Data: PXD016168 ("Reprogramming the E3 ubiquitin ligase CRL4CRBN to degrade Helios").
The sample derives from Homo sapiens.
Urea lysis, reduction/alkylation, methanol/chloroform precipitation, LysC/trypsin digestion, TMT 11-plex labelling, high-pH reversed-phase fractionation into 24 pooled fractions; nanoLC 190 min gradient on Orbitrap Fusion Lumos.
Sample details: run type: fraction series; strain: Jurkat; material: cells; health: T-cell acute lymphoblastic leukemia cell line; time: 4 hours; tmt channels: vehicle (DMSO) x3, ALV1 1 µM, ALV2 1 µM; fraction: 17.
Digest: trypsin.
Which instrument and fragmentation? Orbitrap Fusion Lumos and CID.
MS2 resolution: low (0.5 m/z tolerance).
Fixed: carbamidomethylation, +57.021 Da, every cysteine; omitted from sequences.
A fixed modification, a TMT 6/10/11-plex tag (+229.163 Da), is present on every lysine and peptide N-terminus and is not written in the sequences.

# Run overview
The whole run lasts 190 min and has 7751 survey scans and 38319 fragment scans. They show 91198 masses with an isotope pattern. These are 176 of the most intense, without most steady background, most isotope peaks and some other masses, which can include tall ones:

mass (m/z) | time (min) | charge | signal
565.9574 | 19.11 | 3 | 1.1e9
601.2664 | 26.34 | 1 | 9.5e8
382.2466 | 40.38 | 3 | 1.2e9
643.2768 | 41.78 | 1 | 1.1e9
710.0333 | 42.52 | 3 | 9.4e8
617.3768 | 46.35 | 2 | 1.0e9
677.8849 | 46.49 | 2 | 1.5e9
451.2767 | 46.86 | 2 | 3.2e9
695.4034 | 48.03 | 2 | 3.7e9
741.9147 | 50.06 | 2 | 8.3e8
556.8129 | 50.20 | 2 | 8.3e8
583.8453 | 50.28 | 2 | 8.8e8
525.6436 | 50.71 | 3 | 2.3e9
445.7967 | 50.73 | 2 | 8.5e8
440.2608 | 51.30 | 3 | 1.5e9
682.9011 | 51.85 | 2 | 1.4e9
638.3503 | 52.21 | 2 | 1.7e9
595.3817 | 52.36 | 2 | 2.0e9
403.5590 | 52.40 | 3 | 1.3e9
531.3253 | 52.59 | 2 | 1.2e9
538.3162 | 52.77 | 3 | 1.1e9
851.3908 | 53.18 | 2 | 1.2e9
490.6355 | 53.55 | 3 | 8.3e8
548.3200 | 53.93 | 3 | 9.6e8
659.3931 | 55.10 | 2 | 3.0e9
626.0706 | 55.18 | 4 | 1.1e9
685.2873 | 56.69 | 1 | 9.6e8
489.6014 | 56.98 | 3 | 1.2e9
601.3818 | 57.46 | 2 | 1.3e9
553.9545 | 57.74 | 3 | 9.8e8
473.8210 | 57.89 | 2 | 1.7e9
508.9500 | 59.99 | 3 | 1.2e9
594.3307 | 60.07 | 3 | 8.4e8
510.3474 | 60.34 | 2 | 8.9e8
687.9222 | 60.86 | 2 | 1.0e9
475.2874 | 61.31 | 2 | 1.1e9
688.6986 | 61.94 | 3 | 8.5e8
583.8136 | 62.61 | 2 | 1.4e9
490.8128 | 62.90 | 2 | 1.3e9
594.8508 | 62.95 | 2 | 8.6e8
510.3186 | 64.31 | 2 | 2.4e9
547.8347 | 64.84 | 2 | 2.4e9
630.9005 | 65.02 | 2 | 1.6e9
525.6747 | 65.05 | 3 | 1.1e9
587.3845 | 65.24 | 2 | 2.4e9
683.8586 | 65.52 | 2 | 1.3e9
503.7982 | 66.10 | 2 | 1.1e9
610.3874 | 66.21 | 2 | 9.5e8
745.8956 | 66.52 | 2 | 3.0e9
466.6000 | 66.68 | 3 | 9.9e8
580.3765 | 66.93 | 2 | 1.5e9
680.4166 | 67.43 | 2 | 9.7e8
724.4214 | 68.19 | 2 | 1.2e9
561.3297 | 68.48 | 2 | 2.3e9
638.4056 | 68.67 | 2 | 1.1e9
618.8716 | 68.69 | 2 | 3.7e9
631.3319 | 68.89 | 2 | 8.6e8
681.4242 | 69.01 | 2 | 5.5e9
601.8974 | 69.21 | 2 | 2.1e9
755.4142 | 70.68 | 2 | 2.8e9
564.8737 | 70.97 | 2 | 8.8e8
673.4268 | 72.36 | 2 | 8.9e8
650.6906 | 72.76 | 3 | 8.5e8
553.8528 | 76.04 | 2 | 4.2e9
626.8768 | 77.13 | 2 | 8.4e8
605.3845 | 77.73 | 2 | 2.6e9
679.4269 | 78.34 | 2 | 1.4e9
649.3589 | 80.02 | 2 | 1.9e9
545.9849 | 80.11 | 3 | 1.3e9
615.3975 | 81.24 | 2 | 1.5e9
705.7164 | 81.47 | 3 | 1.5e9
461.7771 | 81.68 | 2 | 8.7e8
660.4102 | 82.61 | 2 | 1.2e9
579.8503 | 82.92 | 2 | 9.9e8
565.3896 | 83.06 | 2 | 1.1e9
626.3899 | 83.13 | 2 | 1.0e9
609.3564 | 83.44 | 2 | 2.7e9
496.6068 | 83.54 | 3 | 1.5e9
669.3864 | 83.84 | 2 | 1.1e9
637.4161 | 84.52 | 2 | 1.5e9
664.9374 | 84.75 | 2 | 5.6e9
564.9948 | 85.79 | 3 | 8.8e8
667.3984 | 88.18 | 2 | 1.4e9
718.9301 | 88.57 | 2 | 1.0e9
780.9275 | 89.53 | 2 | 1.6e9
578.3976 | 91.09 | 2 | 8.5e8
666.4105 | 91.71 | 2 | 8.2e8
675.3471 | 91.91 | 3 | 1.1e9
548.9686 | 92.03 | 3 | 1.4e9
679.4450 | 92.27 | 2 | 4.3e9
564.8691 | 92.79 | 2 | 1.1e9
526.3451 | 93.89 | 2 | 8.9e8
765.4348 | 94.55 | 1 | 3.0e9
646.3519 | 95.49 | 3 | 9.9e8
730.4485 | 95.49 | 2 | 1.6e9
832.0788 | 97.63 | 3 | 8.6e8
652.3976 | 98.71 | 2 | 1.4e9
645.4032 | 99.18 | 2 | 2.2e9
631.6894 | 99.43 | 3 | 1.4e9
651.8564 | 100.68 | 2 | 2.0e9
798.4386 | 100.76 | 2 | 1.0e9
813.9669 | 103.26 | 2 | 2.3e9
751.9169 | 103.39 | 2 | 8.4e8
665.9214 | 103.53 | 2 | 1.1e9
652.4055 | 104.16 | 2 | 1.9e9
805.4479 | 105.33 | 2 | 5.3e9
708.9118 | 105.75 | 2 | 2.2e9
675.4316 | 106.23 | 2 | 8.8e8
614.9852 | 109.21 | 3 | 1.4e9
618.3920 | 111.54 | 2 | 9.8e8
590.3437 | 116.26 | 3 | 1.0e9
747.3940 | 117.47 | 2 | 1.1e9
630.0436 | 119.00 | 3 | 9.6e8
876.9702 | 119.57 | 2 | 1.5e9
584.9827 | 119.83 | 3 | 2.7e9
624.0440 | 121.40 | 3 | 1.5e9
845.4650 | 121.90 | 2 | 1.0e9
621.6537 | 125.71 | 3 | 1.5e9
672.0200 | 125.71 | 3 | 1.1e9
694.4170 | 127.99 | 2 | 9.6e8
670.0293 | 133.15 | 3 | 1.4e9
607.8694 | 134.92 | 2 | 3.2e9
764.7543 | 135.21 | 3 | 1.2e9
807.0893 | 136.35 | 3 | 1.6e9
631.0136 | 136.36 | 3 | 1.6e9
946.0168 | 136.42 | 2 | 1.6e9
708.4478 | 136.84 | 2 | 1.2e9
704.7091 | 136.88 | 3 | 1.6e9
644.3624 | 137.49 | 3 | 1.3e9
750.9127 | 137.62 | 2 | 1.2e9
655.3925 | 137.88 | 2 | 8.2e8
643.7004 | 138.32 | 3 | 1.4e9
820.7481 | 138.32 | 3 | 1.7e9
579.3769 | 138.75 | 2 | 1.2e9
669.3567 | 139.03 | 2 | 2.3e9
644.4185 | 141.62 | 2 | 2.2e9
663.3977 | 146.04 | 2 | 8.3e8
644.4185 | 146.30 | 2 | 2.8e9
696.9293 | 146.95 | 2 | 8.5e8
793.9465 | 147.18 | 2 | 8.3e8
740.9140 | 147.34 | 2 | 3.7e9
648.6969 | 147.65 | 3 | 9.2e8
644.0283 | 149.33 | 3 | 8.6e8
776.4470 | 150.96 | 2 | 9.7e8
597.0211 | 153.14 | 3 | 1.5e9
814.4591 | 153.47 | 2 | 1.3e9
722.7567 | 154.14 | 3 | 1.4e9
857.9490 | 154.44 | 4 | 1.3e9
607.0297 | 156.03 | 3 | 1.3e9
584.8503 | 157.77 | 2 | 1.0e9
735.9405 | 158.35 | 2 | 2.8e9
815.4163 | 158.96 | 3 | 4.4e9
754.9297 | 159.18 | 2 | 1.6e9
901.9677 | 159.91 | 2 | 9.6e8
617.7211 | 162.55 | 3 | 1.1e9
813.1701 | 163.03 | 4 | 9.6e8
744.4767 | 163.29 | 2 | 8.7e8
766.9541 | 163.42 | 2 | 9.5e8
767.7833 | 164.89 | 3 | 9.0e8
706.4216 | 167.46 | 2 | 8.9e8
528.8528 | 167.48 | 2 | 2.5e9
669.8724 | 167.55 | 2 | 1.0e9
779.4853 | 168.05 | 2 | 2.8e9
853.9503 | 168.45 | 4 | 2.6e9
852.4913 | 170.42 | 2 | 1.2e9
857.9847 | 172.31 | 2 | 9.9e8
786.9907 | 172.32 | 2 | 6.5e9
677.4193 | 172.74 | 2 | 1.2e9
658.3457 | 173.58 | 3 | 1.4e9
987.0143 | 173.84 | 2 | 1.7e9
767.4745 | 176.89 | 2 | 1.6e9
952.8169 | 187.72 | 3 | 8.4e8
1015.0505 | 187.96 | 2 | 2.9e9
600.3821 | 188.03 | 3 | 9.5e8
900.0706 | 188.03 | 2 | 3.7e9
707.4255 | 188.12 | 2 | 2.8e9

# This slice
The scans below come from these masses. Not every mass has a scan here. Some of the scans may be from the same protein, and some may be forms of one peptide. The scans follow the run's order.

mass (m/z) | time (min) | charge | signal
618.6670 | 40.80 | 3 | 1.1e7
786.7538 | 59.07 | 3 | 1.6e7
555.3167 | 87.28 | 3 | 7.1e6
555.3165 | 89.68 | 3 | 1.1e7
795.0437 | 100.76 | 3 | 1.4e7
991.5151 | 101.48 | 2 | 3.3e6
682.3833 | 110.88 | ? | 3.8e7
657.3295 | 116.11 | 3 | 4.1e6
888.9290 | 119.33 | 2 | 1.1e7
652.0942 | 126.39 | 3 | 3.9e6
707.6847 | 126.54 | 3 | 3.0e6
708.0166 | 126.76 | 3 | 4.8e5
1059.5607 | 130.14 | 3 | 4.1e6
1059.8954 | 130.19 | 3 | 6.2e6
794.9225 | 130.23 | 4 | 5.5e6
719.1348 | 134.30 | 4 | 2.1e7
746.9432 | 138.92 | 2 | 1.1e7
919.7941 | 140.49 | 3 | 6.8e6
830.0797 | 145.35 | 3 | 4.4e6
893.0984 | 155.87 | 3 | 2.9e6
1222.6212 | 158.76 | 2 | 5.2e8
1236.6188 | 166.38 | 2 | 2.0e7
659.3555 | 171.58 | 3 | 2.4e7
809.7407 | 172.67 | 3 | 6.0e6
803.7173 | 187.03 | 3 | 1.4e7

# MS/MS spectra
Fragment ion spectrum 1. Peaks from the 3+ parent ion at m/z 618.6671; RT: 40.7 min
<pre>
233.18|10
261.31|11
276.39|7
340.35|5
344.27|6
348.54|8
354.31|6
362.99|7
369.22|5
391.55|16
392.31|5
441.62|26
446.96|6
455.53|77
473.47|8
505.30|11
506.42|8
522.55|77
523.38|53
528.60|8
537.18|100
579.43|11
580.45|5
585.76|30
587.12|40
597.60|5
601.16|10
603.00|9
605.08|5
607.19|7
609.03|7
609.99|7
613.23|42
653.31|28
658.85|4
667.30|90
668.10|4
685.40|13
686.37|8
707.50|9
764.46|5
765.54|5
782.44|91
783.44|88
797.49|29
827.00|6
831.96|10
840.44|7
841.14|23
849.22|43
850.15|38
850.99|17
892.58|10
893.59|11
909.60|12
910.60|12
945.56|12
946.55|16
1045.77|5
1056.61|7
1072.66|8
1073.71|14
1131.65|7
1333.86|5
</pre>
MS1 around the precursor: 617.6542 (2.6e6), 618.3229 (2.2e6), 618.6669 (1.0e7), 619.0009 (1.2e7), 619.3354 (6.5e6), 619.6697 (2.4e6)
Candidate peptides:
  RPIQGQYPYPYSR: high, 99%
What each peak is: {"b(7)++ or y(8)++": 537.18, "y(6)": 782.44, "b(9)++": 667.30, "b(6)++": 455.53, "b(8)++": 585.76, "b(5)++ or y(6)++": 391.55, "y(8)": 1073.71, "y(5)": 685.40, "b(6)": 909.60, "y(7)": 945.56, "b(3)-NH3": 579.43, "y(4)-NH3": 505.30, "b(6)-NH3": 892.58, "b(4)-NH3": 707.50, "b(7)": 1072.66, "y(7)++": 473.47, "b(12)++": 840.44, "b(4)++": 362.99, "y(8)-NH3": 1056.61, "b(3)-NH3 isotope": 580.45}

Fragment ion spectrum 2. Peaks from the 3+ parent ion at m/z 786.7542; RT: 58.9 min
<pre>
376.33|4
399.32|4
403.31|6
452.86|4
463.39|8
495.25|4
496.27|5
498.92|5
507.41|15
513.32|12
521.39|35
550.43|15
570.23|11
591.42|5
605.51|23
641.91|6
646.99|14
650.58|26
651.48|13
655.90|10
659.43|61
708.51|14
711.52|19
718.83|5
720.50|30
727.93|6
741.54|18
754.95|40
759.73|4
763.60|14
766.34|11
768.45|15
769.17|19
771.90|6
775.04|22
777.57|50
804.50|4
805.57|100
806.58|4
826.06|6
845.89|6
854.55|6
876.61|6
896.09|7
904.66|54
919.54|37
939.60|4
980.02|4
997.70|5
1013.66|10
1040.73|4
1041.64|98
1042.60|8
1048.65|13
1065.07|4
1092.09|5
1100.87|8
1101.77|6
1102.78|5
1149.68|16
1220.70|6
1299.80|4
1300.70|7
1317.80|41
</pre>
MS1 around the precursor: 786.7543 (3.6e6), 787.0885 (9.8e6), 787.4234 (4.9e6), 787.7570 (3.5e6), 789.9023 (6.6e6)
Candidate peptides:
  GIGLGNYHPATENPGTSSK: high, 99%
What each peak is: {"y(6)": 805.57, "b(8)": 1041.64, "y(11)++": 659.43, "b(7)": 904.66, "b(13)++": 777.57, "y(11)": 1317.80, "y(7)": 919.54, "b(8)++": 521.39, "b(12)++": 720.50, "y(11)-H2O++": 650.58, "b(10)++": 605.51, "b(12)-H2O++": 711.52, "b(6)": 741.54, "y(9)": 1149.68, "b(13)-H2O++": 768.45, "y(3)": 550.43, "b(11)-H2O++": 646.99, "y(5)": 708.51, "y(4)": 651.48, "y(8)": 1048.65, "b(9)++": 570.23, "b(11)++": 655.90, "a(8)": 1013.66, "y(2)": 463.39, "b(8) isotope": 1042.60, "y(11)-NH3": 1300.70, "b(16)-H2O++": 896.09, "b(14)++": 826.06, "b(15)++": 854.55, "y(6)++": 403.31, "y(12)++": 727.93, "y(10)": 1220.70, "a(7)": 876.61, "y(11)-H2O": 1299.80, "y(1)": 376.33, "b(17)-H2O++": 939.60, "y(17)++": 980.02, "y(6) isotope": 806.58}

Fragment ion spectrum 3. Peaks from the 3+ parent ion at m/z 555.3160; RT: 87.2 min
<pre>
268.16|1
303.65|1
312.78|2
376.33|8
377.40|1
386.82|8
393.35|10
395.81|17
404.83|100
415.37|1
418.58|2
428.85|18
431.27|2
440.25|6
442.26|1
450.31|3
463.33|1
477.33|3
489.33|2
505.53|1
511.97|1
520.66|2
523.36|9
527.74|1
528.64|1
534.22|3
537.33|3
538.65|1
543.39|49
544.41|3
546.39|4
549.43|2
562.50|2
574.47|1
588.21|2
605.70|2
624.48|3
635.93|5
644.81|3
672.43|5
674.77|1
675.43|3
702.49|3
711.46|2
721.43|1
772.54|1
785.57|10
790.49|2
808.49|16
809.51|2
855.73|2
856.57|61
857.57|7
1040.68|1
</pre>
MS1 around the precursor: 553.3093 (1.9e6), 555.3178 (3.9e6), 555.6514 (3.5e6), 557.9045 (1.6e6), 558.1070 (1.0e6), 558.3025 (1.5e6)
Candidate peptides:
  EIT(+27.99)ALAPSTM(+15.99)K: medium, 75%
  something unlisted: very low, 25%
What each peak is: {"y(5)++": 404.83, "b(6)": 856.57, "b(6)++": 428.85, "y(5)-H2O++": 395.81, "y(5)": 808.49, "b(5)++": 393.35, "b(5)": 785.57, "y(2)": 523.36, "y(1)": 376.33, "b(6) isotope": 857.57, "y(6)++": 440.25, "b(10)-H2O++": 635.93, "b(4)": 672.43, "b(7)++": 477.33, "y(3)": 624.48, "y(5)-H2O": 790.49, "y(5) isotope": 809.51, "y(1) isotope": 377.40}

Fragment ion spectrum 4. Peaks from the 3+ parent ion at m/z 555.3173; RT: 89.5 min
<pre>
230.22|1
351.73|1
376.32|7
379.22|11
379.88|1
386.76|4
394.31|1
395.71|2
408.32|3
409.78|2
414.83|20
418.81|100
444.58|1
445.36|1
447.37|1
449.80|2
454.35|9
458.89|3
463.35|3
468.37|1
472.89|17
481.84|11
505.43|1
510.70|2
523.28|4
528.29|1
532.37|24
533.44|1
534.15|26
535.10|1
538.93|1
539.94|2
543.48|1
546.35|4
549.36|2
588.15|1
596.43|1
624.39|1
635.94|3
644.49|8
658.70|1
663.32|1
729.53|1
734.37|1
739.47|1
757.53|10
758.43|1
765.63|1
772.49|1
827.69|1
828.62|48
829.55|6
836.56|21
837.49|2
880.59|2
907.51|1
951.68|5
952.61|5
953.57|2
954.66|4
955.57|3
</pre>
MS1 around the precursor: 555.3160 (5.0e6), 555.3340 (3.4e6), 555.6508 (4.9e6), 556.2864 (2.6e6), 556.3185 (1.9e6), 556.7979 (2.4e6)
Candidate peptides:
  EITALAPS(+27.99)TM(+15.99)K: medium, 80%
  EITALAPST(+27.99)M(+15.99)K: very low, 5%
Localization is not certain.
What each peak is (best match): {"y(5)++": 418.81, "b(6)": 828.62, "y(5)": 836.56, "b(6)++": 414.83, "b(5)++": 379.22, "b(5)": 757.53, "b(4)": 644.49, "y(1)": 376.32, "b(6) isotope": 829.55, "y(2)": 523.28, "y(8)++": 546.35, "b(10)-H2O++": 635.94, "b(7)++": 463.35, "y(5)-H2O++": 409.78, "y(5) isotope": 837.49, "b(5) isotope": 758.43}

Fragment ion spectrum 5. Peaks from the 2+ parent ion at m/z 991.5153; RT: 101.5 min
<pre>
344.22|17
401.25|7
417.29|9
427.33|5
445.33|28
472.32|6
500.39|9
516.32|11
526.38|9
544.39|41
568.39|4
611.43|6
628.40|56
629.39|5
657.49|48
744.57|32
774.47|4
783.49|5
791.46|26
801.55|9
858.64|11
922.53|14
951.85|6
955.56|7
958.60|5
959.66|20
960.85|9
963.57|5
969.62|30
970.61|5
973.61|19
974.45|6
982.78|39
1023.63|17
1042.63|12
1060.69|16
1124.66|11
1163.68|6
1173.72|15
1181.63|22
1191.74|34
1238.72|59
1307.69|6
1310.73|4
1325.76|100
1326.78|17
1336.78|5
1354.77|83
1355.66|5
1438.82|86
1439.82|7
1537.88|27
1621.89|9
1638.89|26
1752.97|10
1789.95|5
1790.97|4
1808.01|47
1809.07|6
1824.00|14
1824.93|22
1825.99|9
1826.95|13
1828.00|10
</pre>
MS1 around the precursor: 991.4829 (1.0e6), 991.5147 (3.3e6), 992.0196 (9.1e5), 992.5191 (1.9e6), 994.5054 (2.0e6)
Candidate peptides:
  NTVLSGGTTMYPGIADR: high, 99%
What each peak is: {"y(13)": 1325.76, "y(14)": 1438.82, "b(11)": 1354.77, "y(12)": 1238.72, "y(6)": 628.40, "b(4)": 657.49, "b(16)": 1808.01, "b(3)": 544.39, "precursor-H2O++": 982.78, "b(10)": 1191.74, "b(5)": 744.57, "b(2)": 445.33, "y(15)": 1537.88, "y(16)": 1638.89, "y(7)": 791.46, "y(11)": 1181.63, "b(8)": 959.66, "y(13) isotope": 1326.78, "y(9)": 1023.63, "b(1) or y(3)-NH3": 344.22, "b(9)": 1060.69, "b(10)-H2O": 1173.72, "y(8)": 922.53, "b(9)-H2O": 1042.63, "b(7)": 858.64, "y(10)": 1124.66, "a(3)": 516.32, "a(2)": 417.29, "b(6)": 801.55, "b(8) isotope": 960.85, "b(14) or y(16)-NH3": 1621.89, "b(3)-H2O": 526.38, "y(14) isotope": 1439.82, "y(6)-NH3": 611.43, "b(16) isotope": 1809.07, "y(13)-H2O": 1307.69, "y(6) isotope": 629.39, "b(6)-H2O": 783.49, "b(11) isotope": 1355.66, "b(11)-H2O": 1336.78, "b(16)-H2O": 1789.95, "b(2)-H2O": 427.33, "y(7)-NH3": 774.47}

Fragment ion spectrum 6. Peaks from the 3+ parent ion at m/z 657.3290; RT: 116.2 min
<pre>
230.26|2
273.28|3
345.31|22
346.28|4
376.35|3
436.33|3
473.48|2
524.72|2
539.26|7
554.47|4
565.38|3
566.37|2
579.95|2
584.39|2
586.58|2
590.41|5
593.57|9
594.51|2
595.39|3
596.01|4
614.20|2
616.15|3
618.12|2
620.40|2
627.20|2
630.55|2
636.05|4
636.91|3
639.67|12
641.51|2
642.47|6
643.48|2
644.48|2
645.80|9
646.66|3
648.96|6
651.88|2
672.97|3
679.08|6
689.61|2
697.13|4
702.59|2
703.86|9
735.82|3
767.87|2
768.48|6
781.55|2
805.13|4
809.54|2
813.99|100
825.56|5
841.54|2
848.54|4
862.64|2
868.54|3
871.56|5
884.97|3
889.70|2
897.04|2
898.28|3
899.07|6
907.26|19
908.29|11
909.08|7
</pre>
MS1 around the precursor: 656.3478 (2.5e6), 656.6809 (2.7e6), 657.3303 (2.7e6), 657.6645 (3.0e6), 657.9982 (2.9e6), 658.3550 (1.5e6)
Candidate peptides: unidentified

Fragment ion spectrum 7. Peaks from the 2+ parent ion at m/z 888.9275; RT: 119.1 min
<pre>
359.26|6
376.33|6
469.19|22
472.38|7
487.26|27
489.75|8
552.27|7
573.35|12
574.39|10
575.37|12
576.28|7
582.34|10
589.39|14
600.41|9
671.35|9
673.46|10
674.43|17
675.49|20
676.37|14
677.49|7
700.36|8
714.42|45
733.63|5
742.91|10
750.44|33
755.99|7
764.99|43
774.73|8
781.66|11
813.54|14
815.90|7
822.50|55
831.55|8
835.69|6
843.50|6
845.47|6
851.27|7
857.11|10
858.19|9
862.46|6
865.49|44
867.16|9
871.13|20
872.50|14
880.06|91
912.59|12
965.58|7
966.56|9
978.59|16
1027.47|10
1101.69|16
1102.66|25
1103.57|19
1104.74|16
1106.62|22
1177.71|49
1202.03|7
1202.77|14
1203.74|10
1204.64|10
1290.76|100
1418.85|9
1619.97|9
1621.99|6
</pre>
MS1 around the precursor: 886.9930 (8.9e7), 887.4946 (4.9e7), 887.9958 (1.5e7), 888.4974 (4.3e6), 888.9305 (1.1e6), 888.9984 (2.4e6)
Candidate peptides:
  EIYDDLQALHTDD: high, 99%
What each peak is: {"b(9)": 1290.76, "precursor-H2O++": 880.06, "b(12)++": 822.50, "b(8)": 1177.71, "b(10)++": 714.42, "b(5)": 865.49, "b(11)++": 764.99, "b(4)": 750.44, "y(4)": 487.26, "y(4)-H2O": 469.19, "b(7)": 1106.62, "b(6)": 978.59, "y(8)": 912.59, "y(9)": 1027.47, "y(5)-H2O": 582.34, "y(6)": 671.35, "y(12)": 1418.85, "y(5)": 600.41, "b(2)": 472.38, "b(11)-H2O++": 755.99, "b(1)": 359.26}

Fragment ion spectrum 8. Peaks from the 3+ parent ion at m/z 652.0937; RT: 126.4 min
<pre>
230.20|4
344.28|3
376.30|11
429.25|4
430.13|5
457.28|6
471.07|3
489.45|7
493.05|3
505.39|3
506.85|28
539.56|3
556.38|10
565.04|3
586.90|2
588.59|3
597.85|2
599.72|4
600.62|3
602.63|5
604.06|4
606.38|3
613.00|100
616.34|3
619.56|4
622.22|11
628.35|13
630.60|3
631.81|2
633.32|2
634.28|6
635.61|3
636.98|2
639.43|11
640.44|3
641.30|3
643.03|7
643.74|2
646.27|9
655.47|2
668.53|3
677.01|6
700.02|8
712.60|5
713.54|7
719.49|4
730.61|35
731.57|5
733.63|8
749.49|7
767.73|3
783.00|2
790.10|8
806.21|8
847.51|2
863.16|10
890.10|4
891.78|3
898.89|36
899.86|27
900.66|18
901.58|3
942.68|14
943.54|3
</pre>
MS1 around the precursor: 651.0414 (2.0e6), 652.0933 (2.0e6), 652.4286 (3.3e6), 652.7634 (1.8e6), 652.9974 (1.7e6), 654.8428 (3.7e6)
Candidate peptides: no reliable match

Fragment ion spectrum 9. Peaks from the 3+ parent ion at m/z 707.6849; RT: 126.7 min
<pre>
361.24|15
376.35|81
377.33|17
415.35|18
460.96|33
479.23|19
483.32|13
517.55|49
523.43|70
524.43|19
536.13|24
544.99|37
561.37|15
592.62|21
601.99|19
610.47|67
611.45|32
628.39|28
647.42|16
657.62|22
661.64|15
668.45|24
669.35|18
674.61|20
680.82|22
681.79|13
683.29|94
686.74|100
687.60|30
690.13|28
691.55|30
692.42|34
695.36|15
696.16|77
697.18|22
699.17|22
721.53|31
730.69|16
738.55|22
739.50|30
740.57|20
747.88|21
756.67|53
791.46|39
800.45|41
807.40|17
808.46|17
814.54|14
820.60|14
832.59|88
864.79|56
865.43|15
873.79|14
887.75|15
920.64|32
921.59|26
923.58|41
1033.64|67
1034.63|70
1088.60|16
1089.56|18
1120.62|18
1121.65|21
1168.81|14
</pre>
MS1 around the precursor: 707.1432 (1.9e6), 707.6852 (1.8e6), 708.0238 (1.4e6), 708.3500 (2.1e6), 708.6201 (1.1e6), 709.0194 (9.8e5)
Candidate peptides:
  MQSACLLSDM(+15.99)ESFK: high, 99%
What each peak is: {"y(1)": 376.35, "y(2)": 523.43, "b(7)": 1033.64, "y(3)": 610.47, "b(11)++": 756.67, "b(7)++": 517.55, "y(7)++": 544.99, "b(6)": 920.64, "y(3) isotope": 611.45, "y(4)": 739.50, "y(2) isotope": 524.43, "b(8)": 1120.62, "b(5)": 807.40, "y(1) isotope": 377.33, "y(7)": 1088.60, "b(4)": 647.42, "b(1)": 361.24, "b(13)++": 873.79}

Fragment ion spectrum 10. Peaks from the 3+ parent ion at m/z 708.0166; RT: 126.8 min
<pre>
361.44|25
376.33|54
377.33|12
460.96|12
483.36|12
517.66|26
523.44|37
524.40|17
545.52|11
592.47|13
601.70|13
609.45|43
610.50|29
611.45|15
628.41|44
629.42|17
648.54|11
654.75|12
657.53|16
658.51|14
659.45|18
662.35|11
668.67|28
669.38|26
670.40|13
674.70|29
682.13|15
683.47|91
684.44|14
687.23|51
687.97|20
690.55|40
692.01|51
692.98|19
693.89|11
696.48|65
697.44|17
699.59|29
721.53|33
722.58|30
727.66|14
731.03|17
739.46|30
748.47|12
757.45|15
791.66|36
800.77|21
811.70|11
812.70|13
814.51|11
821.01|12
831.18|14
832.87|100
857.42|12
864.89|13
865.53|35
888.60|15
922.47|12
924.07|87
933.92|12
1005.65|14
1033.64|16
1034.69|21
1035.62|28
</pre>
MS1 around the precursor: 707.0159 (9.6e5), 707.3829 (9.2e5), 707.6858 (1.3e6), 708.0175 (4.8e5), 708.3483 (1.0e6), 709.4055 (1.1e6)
Relative to scan 9, the neutral mass is about 1.00 Da heavier. The peaks in common include scan 9's y(1), y(2), y(3) and y(4).
Candidate peptides:
  MQ(+0.98)SACLLSDM(+15.99)ESFK: low, 55%
  MQSACLLSDM(+15.99)ESFK with an M+1 precursor: very low, 30%
  something unlisted: very low, 15%
Deamidation and a 13C precursor both add about 1 Da.
What each peak is (best match): {"b(10)-H2O++": 683.47, "y(1)": 376.33, "y(2)": 523.44, "b(12)-H2O++": 791.66, "y(4)-H2O": 721.53, "y(4)": 739.46, "y(3)": 610.50, "b(7)": 1034.69, "y(2) isotope": 524.40, "y(3) isotope": 611.45, "y(3)-H2O or y(8)-H2O++": 592.47, "y(1) isotope": 377.33}

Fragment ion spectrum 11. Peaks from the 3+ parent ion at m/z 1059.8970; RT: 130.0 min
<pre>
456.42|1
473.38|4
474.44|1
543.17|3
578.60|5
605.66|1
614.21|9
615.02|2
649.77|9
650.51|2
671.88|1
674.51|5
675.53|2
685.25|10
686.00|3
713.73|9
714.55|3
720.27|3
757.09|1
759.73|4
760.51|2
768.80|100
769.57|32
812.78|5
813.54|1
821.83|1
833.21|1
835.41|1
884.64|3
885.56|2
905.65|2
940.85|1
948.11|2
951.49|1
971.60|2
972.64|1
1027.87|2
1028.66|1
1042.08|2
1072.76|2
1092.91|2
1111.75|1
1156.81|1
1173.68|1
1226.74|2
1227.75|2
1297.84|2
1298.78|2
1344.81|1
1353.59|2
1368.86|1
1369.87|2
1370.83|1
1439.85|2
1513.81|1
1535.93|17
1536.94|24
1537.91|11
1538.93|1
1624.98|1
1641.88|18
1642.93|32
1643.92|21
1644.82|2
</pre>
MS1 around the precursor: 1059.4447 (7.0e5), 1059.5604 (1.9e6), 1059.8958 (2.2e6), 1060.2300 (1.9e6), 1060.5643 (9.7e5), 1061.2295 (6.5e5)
Candidate peptides:
  LLSMPGAQGAAAAGSEPPPATTSPEGQPK with an M+1 precursor: low, 60%
  LLSMPGAQ(+0.98)GAAAAGSEPPPATTSPEGQPK: very low, 35%
Deamidation and a 13C precursor both add about 1 Da.
What each peak is (best match): {"y(13)++": 768.80, "b(16)": 1641.88, "y(13)": 1535.93, "b(13)++": 685.25, "b(14)++": 713.73, "b(12)++": 649.77, "b(11)++ or y(10)-H2O++": 614.21, "b(4)": 674.51, "y(2)": 473.38, "y(6)": 884.64, "b(4) isotope": 675.53, "y(2) isotope": 474.44}

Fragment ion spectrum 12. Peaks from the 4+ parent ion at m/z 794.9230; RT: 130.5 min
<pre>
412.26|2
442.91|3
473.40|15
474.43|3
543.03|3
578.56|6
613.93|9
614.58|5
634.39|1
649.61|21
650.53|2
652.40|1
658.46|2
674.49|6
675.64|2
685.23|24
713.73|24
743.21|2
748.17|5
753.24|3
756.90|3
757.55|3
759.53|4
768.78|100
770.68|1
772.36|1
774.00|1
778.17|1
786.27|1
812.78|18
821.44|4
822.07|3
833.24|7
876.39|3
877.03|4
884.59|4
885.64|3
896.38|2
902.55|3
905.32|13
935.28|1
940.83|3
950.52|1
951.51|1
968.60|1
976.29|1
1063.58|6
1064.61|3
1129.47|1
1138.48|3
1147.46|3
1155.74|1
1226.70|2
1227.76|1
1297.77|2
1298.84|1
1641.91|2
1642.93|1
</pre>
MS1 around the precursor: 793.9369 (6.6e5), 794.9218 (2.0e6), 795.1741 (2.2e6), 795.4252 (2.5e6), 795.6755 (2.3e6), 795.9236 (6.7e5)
Candidate peptides:
  LLSMPGAQGAAAAGSEPPPATTSPEGQPK: fairly high, 90%
What each peak is: {"y(13)++": 768.78, "b(14)++": 713.73, "b(13)++": 685.23, "b(12)++": 649.61, "b(16)-H2O++": 812.78, "y(2)": 473.40, "y(16)++": 905.32, "b(11)++ or y(10)-H2O++": 613.93, "y(14)++": 833.24, "b(4)": 674.49, "b(15)-H2O++": 748.17, "b(16)++": 821.44, "y(6)": 884.59, "y(6)++": 442.91, "b(15)++": 756.90, "y(2) isotope": 474.43, "b(23)++": 1147.46, "y(17)++": 940.83, "y(15)++": 876.39, "b(4) isotope": 675.64, "b(16)": 1641.91, "b(16) isotope": 1642.93}

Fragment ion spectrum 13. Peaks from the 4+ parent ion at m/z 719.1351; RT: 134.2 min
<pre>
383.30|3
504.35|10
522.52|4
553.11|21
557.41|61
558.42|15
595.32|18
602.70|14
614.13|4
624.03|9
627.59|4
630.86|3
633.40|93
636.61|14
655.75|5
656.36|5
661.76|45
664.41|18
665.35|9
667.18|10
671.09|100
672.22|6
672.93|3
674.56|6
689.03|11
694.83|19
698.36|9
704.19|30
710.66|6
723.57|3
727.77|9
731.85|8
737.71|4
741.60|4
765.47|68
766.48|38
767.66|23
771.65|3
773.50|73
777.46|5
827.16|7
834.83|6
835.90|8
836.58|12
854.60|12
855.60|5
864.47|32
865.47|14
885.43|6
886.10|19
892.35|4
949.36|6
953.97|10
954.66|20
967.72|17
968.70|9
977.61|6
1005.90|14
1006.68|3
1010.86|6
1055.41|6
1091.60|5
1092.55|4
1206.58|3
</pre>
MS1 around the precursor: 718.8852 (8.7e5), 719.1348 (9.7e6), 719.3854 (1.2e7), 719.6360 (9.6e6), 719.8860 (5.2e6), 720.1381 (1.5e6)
Candidate peptides:
  IVDPSLIHVEVVHDNLVTCGNSAR: high, 99%
What each peak is: {"b(16)+++": 671.09, "b(15)+++": 633.40, "y(21)+++": 773.50, "y(7)": 765.47, "b(3)": 557.41, "y(7) isotope": 766.48, "y(8)": 864.47, "b(17)+++": 704.19, "b(8)++": 553.11, "y(6)": 664.41, "b(7)": 967.72, "b(3) isotope": 558.42, "y(17)+++ or b(4)-H2O": 636.61, "b(16)++": 1005.90, "b(9)++": 602.70, "y(8) isotope": 865.47, "b(6)": 854.60, "b(10)++": 667.18, "y(5)": 504.35, "y(17)++": 953.97, "y(6) isotope": 665.35, "b(7) isotope": 968.70, "y(15)++": 835.90, "y(16)++": 885.43, "b(17)++": 1055.41, "y(9)": 977.61, "b(6) isotope": 855.60, "y(10)": 1091.60, "b(5)": 741.60, "y(10) isotope": 1092.55, "y(14)++": 771.65, "y(7)++": 383.30, "b(5)-H2O": 723.57, "y(11)": 1206.58}

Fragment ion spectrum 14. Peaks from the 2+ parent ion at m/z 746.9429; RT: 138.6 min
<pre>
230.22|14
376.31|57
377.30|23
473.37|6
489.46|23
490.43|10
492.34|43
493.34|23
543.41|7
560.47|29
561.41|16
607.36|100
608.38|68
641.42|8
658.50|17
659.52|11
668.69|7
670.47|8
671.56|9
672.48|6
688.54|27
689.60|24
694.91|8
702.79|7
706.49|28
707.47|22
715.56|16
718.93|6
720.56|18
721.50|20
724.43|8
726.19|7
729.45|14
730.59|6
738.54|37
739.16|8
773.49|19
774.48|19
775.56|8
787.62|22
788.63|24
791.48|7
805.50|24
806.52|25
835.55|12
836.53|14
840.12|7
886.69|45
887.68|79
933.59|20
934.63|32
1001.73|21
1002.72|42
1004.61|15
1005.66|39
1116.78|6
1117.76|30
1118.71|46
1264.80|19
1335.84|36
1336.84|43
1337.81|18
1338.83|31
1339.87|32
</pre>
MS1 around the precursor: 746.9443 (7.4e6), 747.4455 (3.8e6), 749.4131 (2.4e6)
Candidate peptides:
  FDDVVQAIK: high, 99%
What each peak is: {"b(3)": 607.36, "y(1)": 376.31, "y(6)": 886.69, "b(2)": 492.34, "b(8)": 1117.76, "y(3)": 560.47, "b(4)": 706.49, "y(4)": 688.54, "b(5)": 805.50, "b(1)": 377.30, "y(2)": 489.46, "y(5)": 787.62, "y(7)": 1001.73, "b(6)": 933.59, "b(7)": 1004.61, "y(2) isotope": 490.43, "y(4)-NH3": 671.56, "y(4)-H2O": 670.47, "y(3)-NH3": 543.41, "y(8)": 1116.78}

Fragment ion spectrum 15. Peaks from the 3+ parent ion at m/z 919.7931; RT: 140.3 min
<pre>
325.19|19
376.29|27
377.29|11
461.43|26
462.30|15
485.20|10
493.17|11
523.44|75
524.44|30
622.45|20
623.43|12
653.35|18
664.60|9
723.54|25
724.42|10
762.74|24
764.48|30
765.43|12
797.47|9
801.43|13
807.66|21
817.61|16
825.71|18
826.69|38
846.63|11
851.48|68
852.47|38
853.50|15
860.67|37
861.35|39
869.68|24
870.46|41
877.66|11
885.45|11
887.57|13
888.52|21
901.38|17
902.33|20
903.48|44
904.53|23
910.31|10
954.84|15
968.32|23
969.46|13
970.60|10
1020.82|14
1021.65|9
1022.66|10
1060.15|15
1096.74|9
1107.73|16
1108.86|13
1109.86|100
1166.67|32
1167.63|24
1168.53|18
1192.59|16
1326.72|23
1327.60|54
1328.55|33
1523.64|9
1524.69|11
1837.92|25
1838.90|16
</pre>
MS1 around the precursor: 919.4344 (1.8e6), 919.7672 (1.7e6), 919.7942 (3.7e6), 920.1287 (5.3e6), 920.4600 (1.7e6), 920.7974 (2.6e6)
Candidate peptides:
  SCSEASPSMCPVQSVPTTVFK: high, 99%
What each peak is: {"y(2)": 523.44, "b(6)": 851.48, "b(6) isotope": 852.47, "b(14)-H2O++": 860.67, "b(9)": 1166.67, "b(5)": 764.48, "y(2) isotope": 524.44, "y(1)": 376.29, "y(6)++": 461.43, "y(4)": 723.54, "b(14)++": 869.68, "b(9) isotope": 1167.63, "b(10)": 1326.72, "y(5)-NH3": 807.66, "y(3)": 622.45, "y(8)": 1107.73, "y(7)": 1020.82, "y(8) isotope": 1108.86, "b(5) isotope": 765.43, "y(4) isotope": 724.42, "y(7) isotope": 1021.65}

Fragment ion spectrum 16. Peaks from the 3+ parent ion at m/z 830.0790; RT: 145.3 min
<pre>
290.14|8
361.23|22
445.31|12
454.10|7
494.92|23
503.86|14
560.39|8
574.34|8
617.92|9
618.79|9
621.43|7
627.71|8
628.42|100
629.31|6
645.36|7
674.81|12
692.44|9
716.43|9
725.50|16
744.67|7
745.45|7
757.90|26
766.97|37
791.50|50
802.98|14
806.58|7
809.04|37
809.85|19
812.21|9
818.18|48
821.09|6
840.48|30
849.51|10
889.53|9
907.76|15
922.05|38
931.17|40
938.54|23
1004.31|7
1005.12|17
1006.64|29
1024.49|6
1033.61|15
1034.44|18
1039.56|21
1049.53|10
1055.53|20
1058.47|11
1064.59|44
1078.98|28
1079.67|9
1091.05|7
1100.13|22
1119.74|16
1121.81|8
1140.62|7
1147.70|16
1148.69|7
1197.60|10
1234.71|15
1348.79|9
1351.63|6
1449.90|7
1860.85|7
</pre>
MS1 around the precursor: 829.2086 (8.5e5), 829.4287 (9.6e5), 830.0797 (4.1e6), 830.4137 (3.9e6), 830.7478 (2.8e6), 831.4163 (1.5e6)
Against scan 5, the neutral mass is about 506.20 Da heavier. Shared peaks include that scan's y(6) and y(7). Shifted by that mass: scan 5's b(11) to 1860.85 (b(15) here).
Candidate peptides:
  DLYANTVLS(+27.99)GGTTM(+15.99)YPGIADR: fairly high, 90%
What each peak is: {"y(6)": 628.42, "y(7)": 791.50, "b(18)++": 1064.59, "b(15)++": 931.17, "b(15)-H2O++": 922.05, "b(13)-H2O++": 766.97, "b(14)-H2O++": 840.48, "b(7)": 1006.64, "y(8)": 938.54, "y(3)": 361.23, "b(19)++": 1100.13, "y(9)": 1039.56, "b(18)-H2O++": 1055.53, "b(8)": 1119.74, "b(12)++": 725.50, "b(9)": 1234.71, "b(7)++": 503.86, "b(11)++": 674.81, "b(14)++": 849.51, "y(11)": 1197.60, "b(12)-H2O++": 716.43, "b(9)++": 617.92, "b(6)-H2O": 889.53, "b(11)": 1348.79, "b(4)": 692.44, "b(8)++": 560.39, "y(12)++": 627.71, "y(2)": 290.14, "y(10)": 1140.62, "b(12)": 1449.90, "b(3)": 621.43, "b(15)": 1860.85, "b(19)-H2O++": 1091.05, "b(5)": 806.58, "y(13)-H2O": 1351.63, "y(6) isotope": 629.31}

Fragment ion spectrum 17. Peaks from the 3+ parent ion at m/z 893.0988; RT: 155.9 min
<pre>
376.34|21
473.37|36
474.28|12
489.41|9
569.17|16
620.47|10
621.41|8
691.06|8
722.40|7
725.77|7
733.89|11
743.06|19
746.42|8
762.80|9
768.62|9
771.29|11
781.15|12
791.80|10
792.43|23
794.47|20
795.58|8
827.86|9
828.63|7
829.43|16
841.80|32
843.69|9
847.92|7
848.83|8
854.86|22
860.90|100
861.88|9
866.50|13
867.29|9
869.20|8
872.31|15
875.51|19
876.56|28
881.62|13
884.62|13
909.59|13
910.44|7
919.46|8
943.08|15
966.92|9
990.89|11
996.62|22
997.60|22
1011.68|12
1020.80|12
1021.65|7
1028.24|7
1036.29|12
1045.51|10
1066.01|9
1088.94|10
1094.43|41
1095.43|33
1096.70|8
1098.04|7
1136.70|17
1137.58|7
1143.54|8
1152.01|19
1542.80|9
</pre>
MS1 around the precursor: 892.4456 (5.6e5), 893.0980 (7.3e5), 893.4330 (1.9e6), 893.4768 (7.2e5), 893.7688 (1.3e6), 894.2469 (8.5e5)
Candidate peptides:
  SS(+79.97)TISVHDPFSDVSDSSFPK: low, 45%
  S(+79.97)STISVHDPFSDVSDSSFPK: very low, 20%
  SST(+79.97)ISVHDPFSDVSDSSFPK: very low, 15%
  SSTIS(+79.97)VHDPFSDVSDSSFPK: very low, 15%
Localization is not certain.
What each peak is (best match): {"precursor-H3PO4+++": 860.90, "y(2)": 473.37, "b(13)++": 841.80, "y(7)": 996.62, "y(1)": 376.34, "y(5)": 794.47, "b(12)-H3PO4++": 743.06, "b(8)": 1136.70, "b(6)": 884.62, "y(6)": 909.59, "b(6)-H2O": 866.50, "y(2) isotope": 474.28, "y(16)++": 990.89, "y(3)": 620.47, "b(10)++": 691.06, "y(5) isotope": 795.58, "y(18)++": 1098.04, "y(6) isotope": 910.44, "b(8) isotope": 1137.58}

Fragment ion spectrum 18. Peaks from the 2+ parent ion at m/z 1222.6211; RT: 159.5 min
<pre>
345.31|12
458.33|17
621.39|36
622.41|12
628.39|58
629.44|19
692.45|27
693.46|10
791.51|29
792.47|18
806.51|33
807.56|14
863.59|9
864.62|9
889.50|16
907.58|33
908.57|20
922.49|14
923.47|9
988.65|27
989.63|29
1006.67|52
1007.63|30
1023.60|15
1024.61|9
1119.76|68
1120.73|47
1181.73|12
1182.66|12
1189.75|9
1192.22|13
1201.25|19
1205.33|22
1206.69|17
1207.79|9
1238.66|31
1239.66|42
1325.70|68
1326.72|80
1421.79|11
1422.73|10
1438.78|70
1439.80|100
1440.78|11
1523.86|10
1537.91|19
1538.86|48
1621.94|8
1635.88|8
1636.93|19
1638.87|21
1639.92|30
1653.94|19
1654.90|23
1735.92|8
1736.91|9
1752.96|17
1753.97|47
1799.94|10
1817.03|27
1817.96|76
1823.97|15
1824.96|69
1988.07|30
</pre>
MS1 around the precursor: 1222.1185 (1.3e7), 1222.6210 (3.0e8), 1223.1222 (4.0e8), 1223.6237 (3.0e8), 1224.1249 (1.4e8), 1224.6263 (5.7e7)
Against scan 5, this peptide measures about 462.21 Da heavier. Shared peaks include scan 5's y(8), y(9), y(11), y(12), y(13), y(14), y(15) and y(16). Shifted by that mass: scan 5's b(2) to 907.58 (b(6) here), b(3) to 1006.67 (b(7) here), b(4) to 1119.76 (b(8) here), b(5) to 1206.69 (b(9) here), b(8) to 1421.79 (b(12) here).
Candidate peptides:
  DLYANTVLSGGTTMYPGIADR: high, 99%
What each peak is: {"y(14)": 1438.78, "b(8)": 1119.76, "y(13)": 1325.70, "y(6)": 628.39, "b(7)": 1006.67, "b(8) isotope": 1120.73, "b(3)": 621.39, "b(5)": 806.51, "b(6)": 907.58, "y(12)": 1238.66, "b(7) isotope": 1007.63, "y(7)": 791.51, "b(7)-NH3": 989.63, "b(7)-H2O": 988.65, "b(4)": 692.45, "b(15)": 1817.03, "b(14) isotope": 1654.90, "y(16)": 1638.87, "b(6) isotope": 908.57, "y(15)": 1537.91, "b(14)": 1653.94, "b(14)-NH3": 1636.93, "y(6) isotope": 629.44, "y(7) isotope": 792.47, "y(17)": 1752.96, "b(9)": 1206.69, "b(2)": 458.33, "b(6)-H2O": 889.50, "y(9)": 1023.60, "y(18)": 1823.97, "y(8)": 922.49, "b(5) isotope": 807.56, "b(1)": 345.31, "b(3) isotope": 622.41, "y(11)": 1181.73, "b(12)": 1421.79, "b(4) isotope": 693.46, "b(15)-NH3": 1799.94, "b(12) isotope": 1422.73, "b(9)-NH3": 1189.75, "b(9) isotope": 1207.79, "y(8) isotope": 923.47, "y(17)-NH3 isotope": 1736.91, "y(9) isotope": 1024.61, "y(16)-NH3": 1621.94, "b(14)-H2O": 1635.88, "y(17)-NH3": 1735.92}

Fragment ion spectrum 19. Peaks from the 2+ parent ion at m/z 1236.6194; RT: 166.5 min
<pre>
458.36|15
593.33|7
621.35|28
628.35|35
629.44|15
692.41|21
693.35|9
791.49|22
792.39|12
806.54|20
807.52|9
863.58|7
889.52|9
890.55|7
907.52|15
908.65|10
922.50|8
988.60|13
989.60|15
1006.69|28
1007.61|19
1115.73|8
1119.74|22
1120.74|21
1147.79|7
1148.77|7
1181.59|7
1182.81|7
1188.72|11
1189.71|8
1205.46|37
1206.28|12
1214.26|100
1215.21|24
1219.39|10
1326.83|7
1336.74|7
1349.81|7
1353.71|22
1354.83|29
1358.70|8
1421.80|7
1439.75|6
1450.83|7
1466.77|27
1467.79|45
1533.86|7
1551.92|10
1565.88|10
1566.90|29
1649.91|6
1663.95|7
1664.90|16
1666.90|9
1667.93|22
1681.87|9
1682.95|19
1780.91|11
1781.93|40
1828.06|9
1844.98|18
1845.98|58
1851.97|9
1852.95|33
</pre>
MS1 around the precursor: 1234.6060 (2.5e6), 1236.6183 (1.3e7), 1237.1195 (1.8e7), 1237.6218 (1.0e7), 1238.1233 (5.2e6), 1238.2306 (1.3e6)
Compared with scan 16, the neutral mass is about 15.99 Da lighter. Shared peaks include scan 16's b(3), b(4), b(5), b(7), b(8), y(6) and y(7). Moved by the same mass: that scan's b(15) to 1844.98, y(8) to 922.50.
Candidate peptides:
  DLYANTVLSGGTT(+27.99)MYPGIADR: medium, 65%
  DLYANTVLSGGT(+27.99)TMYPGIADR: very low, 10%
  DLYANTVLS(+27.99)GGTTMYPGIADR: very low, 10%
  something unlisted: very low, 15%
Localization is not certain.
What each peak is (best match): {"y(6)": 628.35, "b(3)": 621.35, "b(7)": 1006.69, "y(14)": 1466.77, "y(13)": 1353.71, "y(7)": 791.49, "b(8)": 1119.74, "b(4)": 692.41, "b(5)": 806.54, "b(7) isotope": 1007.61, "b(15)": 1844.98, "b(14)-NH3": 1664.90, "y(6) isotope": 629.44, "b(2)": 458.36, "b(7)-NH3": 989.60, "b(6)": 907.52, "b(7)-H2O": 988.60, "y(7) isotope": 792.39, "y(17)": 1780.91, "b(9)-H2O": 1188.72, "b(6) isotope": 908.65, "y(15)": 1565.88, "y(18)": 1851.97, "b(5) isotope": 807.52, "b(14)": 1681.87, "b(6)-H2O": 889.52, "y(16)": 1666.90, "b(4) isotope": 693.35, "y(8)": 922.50, "b(12)": 1421.80, "b(14)-H2O": 1663.95, "y(13)-NH3": 1336.74, "a(3)": 593.33, "b(13)-NH3": 1533.86, "y(16)-NH3": 1649.91}

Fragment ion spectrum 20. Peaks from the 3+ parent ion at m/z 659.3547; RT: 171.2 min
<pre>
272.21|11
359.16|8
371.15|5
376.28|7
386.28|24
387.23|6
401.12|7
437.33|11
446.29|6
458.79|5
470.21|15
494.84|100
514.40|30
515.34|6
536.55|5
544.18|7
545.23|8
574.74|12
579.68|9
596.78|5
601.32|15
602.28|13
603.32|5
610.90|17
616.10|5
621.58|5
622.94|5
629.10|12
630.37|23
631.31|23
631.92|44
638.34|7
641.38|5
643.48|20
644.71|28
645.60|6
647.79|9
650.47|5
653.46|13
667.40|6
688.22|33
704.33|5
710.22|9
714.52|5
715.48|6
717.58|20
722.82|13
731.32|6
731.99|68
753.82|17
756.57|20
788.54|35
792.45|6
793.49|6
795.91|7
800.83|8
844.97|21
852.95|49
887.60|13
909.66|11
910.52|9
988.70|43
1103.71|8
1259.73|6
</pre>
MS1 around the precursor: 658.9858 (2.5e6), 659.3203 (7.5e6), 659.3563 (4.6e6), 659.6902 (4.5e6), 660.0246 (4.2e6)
Candidate peptides:
  RPCTEDTMLELLLR: high, 99%
What each peak is: {"y(8)++ or b(6)++": 494.84, "b(10)++": 731.99, "y(8)": 988.70, "b(11)++": 788.54, "y(4)": 514.40, "b(1)": 386.28, "b(12)++": 844.97, "y(5)": 643.48, "y(6)": 756.57, "b(8)++": 610.90, "precursor-H2O+++": 653.46, "y(7)": 887.60, "b(10)-H2O++": 722.82, "b(5)++": 437.33, "b(7)++": 545.23, "y(9)": 1103.71, "y(13)++": 795.91, "b(1) isotope": 387.23, "y(4) isotope": 515.34}

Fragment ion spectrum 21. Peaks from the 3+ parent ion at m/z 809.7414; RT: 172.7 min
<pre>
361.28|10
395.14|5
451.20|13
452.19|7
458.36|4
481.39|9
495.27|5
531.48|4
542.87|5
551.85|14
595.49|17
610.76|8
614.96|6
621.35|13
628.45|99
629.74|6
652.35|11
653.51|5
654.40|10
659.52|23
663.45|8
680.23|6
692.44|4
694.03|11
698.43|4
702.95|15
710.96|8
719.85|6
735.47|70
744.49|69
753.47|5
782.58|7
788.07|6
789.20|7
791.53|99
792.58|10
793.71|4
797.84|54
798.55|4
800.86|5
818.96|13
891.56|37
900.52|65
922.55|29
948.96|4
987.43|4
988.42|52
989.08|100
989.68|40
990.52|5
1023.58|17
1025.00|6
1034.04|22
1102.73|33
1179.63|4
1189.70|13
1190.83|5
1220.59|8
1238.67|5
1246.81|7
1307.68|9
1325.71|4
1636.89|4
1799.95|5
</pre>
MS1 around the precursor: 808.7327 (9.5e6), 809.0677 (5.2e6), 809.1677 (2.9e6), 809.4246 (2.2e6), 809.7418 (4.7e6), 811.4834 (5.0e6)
Against scan 18, the neutral mass is about 17.03 Da lighter. Shared peaks include scan 18's b(3), b(4), y(6), y(7), y(8), y(9), y(12) and y(13). Moved by the same mass: scan 18's b(7) to 989.68, b(8) to 1102.73, b(9) to 1189.70, b(14) to 1636.89, b(15) to 1799.95.
Candidate peptides:
  DLYAN(-17.03)TVLSGGTTMYPGIADR: medium, 75%
  something unlisted: very low, 25%
What each peak is: {"y(6)": 628.45, "y(7)": 791.53, "b(13)-H2O++": 744.49, "b(15)++": 900.52, "b(7)": 989.68, "b(15)-H2O++": 891.56, "b(8)": 1102.73, "y(8)": 922.55, "b(18)++": 1034.04, "b(9)++": 595.49, "y(9)": 1023.58, "b(12)++": 702.95, "b(8)++": 551.85, "b(9)": 1189.70, "b(3)": 621.35, "b(14)++": 818.96, "b(12)-H2O++": 694.03, "b(11)++": 652.35, "y(7) isotope": 792.58, "y(3)": 361.28, "y(13)-H2O++": 654.40, "y(13)-H2O": 1307.68, "y(14)-H2O++": 710.96, "y(12)-H2O": 1220.59, "y(13)++": 663.45, "b(10)": 1246.81, "b(10)-H2O++": 614.96, "y(14)++": 719.85, "b(9) isotope": 1190.83, "b(15)": 1799.95, "b(13)++": 753.47, "y(12)": 1238.67, "b(7) isotope": 990.52, "b(4)": 692.44, "y(5)": 531.48, "b(2)": 458.36, "b(16)++": 948.96, "y(13)": 1325.71, "b(14)": 1636.89}

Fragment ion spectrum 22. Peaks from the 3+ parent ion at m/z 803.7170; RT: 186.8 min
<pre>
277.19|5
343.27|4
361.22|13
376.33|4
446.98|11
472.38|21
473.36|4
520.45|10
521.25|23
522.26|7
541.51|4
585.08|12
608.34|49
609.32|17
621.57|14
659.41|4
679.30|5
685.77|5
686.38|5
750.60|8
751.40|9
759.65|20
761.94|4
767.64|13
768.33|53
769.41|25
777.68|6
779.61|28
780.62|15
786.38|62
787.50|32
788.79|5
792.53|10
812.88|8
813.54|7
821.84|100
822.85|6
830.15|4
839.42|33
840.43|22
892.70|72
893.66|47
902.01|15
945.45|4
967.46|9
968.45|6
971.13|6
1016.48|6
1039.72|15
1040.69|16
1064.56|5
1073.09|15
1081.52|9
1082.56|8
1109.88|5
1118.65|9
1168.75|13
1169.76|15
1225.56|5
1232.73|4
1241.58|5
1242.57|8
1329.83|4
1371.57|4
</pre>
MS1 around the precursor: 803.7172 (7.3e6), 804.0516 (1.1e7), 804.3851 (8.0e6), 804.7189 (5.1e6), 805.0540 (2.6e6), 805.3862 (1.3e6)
Candidate peptides:
  IEPPLIFECNQACSCWR: high, 99%
What each peak is: {"b(12)++": 821.84, "b(6) or b(13)-H2O++": 892.70, "b(11)++": 786.38, "y(5)": 768.33, "y(4)": 608.34, "y(6)": 839.42, "b(5)": 779.61, "y(5) isotope": 769.41, "y(3)": 521.25, "y(6) isotope": 840.43, "b(2)": 472.38, "y(11)++": 759.65, "y(4) isotope": 609.32, "b(5) isotope": 780.62, "b(7)": 1039.72, "y(9)++": 621.57, "b(8)": 1168.75, "y(2)": 361.22, "b(8)++": 585.08, "b(6)++": 446.98, "b(7)++": 520.45, "y(8)": 1081.52, "y(7)": 967.46, "y(11)-H2O++": 750.60, "y(8) isotope": 1082.56, "y(3) isotope": 522.26, "y(7) isotope": 968.45, "y(9)": 1241.58, "y(10)++": 685.77, "y(8)-NH3": 1064.56, "b(2) isotope": 473.36}

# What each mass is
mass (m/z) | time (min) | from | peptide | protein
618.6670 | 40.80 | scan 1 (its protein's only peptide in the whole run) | RPIQGQYPYPYSR | ARID1B (rests on one peptide)
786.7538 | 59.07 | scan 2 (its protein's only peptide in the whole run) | GIGLGNYHPATENPGTSSK | APC (rests on one peptide)
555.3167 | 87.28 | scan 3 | EIT(+27.99)ALAPSTM(+15.99)K (uncertain) | ACTB (or a close relative), if the peptide is right
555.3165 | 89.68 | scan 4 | EITALAPS(+27.99)TM(+15.99)K (site uncertain) | ACTB (or a close relative)
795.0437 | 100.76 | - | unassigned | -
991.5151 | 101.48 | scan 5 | NTVLSGGTTMYPGIADR | ACTB (or a close relative)
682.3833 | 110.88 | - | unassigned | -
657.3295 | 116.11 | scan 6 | unassigned | -
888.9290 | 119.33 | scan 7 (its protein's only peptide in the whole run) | EIYDDLQALHTDD | UTP6 (rests on one peptide)
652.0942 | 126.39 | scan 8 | unassigned | -
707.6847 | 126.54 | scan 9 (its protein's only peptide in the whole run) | MQSACLLSDM(+15.99)ESFK | RAB3GAP1 (rests on one peptide)
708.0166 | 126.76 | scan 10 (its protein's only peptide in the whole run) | MQ(+0.98)SACLLSDM(+15.99)ESFK (uncertain) | RAB3GAP1 (rests on one peptide)
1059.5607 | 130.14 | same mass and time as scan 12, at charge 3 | LLSMPGAQGAAAAGSEPPPATTSPEGQPK | EHMT2
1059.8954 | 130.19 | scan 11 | LLSMPGAQGAAAAGSEPPPATTSPEGQPK with an M+1 precursor (uncertain) | EHMT2
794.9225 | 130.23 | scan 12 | LLSMPGAQGAAAAGSEPPPATTSPEGQPK | EHMT2
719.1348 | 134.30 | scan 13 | IVDPSLIHVEVVHDNLVTCGNSAR | KDM3A
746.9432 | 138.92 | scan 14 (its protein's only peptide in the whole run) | FDDVVQAIK | PLCG2 (rests on one peptide)
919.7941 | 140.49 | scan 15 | SCSEASPSMCPVQSVPTTVFK | KDM3A
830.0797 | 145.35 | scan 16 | DLYANTVLS(+27.99)GGTTM(+15.99)YPGIADR | ACTB (or a close relative)
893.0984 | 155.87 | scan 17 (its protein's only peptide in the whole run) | SS(+79.97)TISVHDPFSDVSDSSFPK (site uncertain) | ARID1B (rests on one peptide)
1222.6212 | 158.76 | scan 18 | DLYANTVLSGGTTMYPGIADR | ACTB (or a close relative)
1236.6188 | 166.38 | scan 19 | DLYANTVLSGGTT(+27.99)MYPGIADR (site uncertain) | ACTB (or a close relative)
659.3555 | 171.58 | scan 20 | RPCTEDTMLELLLR | RLF
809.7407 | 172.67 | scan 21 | DLYAN(-17.03)TVLSGGTTMYPGIADR (uncertain) | ACTB (or a close relative), if the peptide is right
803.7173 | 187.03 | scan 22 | IEPPLIFECNQACSCWR | EHMT2

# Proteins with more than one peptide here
- Scans 1 and 17: 2 peptides of AT-rich interactive domain-containing protein 1B (ARID1B, Q8NFD5). These scans cover residues 1301-1320 and 1487-1499 of its 2319 residues.
- Scans 4, 5, 16, 18 and 19: 3 peptides of Actin, cytoplasmic 1 (ACTB, P60709). These scans cover residues 292-312 and 316-326 of its 375 residues. Each could also come from a close relative. Scans 3 and 21 may belong here too.
- Scans 11, 12 and 22: 2 peptides of Histone-lysine N-methyltransferase EHMT2 (EHMT2, Q96KQ7). These scans cover residues 151-179 and 1009-1025 of its 1210 residues.
- Scans 13 and 15: 2 peptides of Lysine-specific demethylase 3A (KDM3A, Q9Y4C1). These scans cover residues 233-256 and 278-298 of its 1321 residues.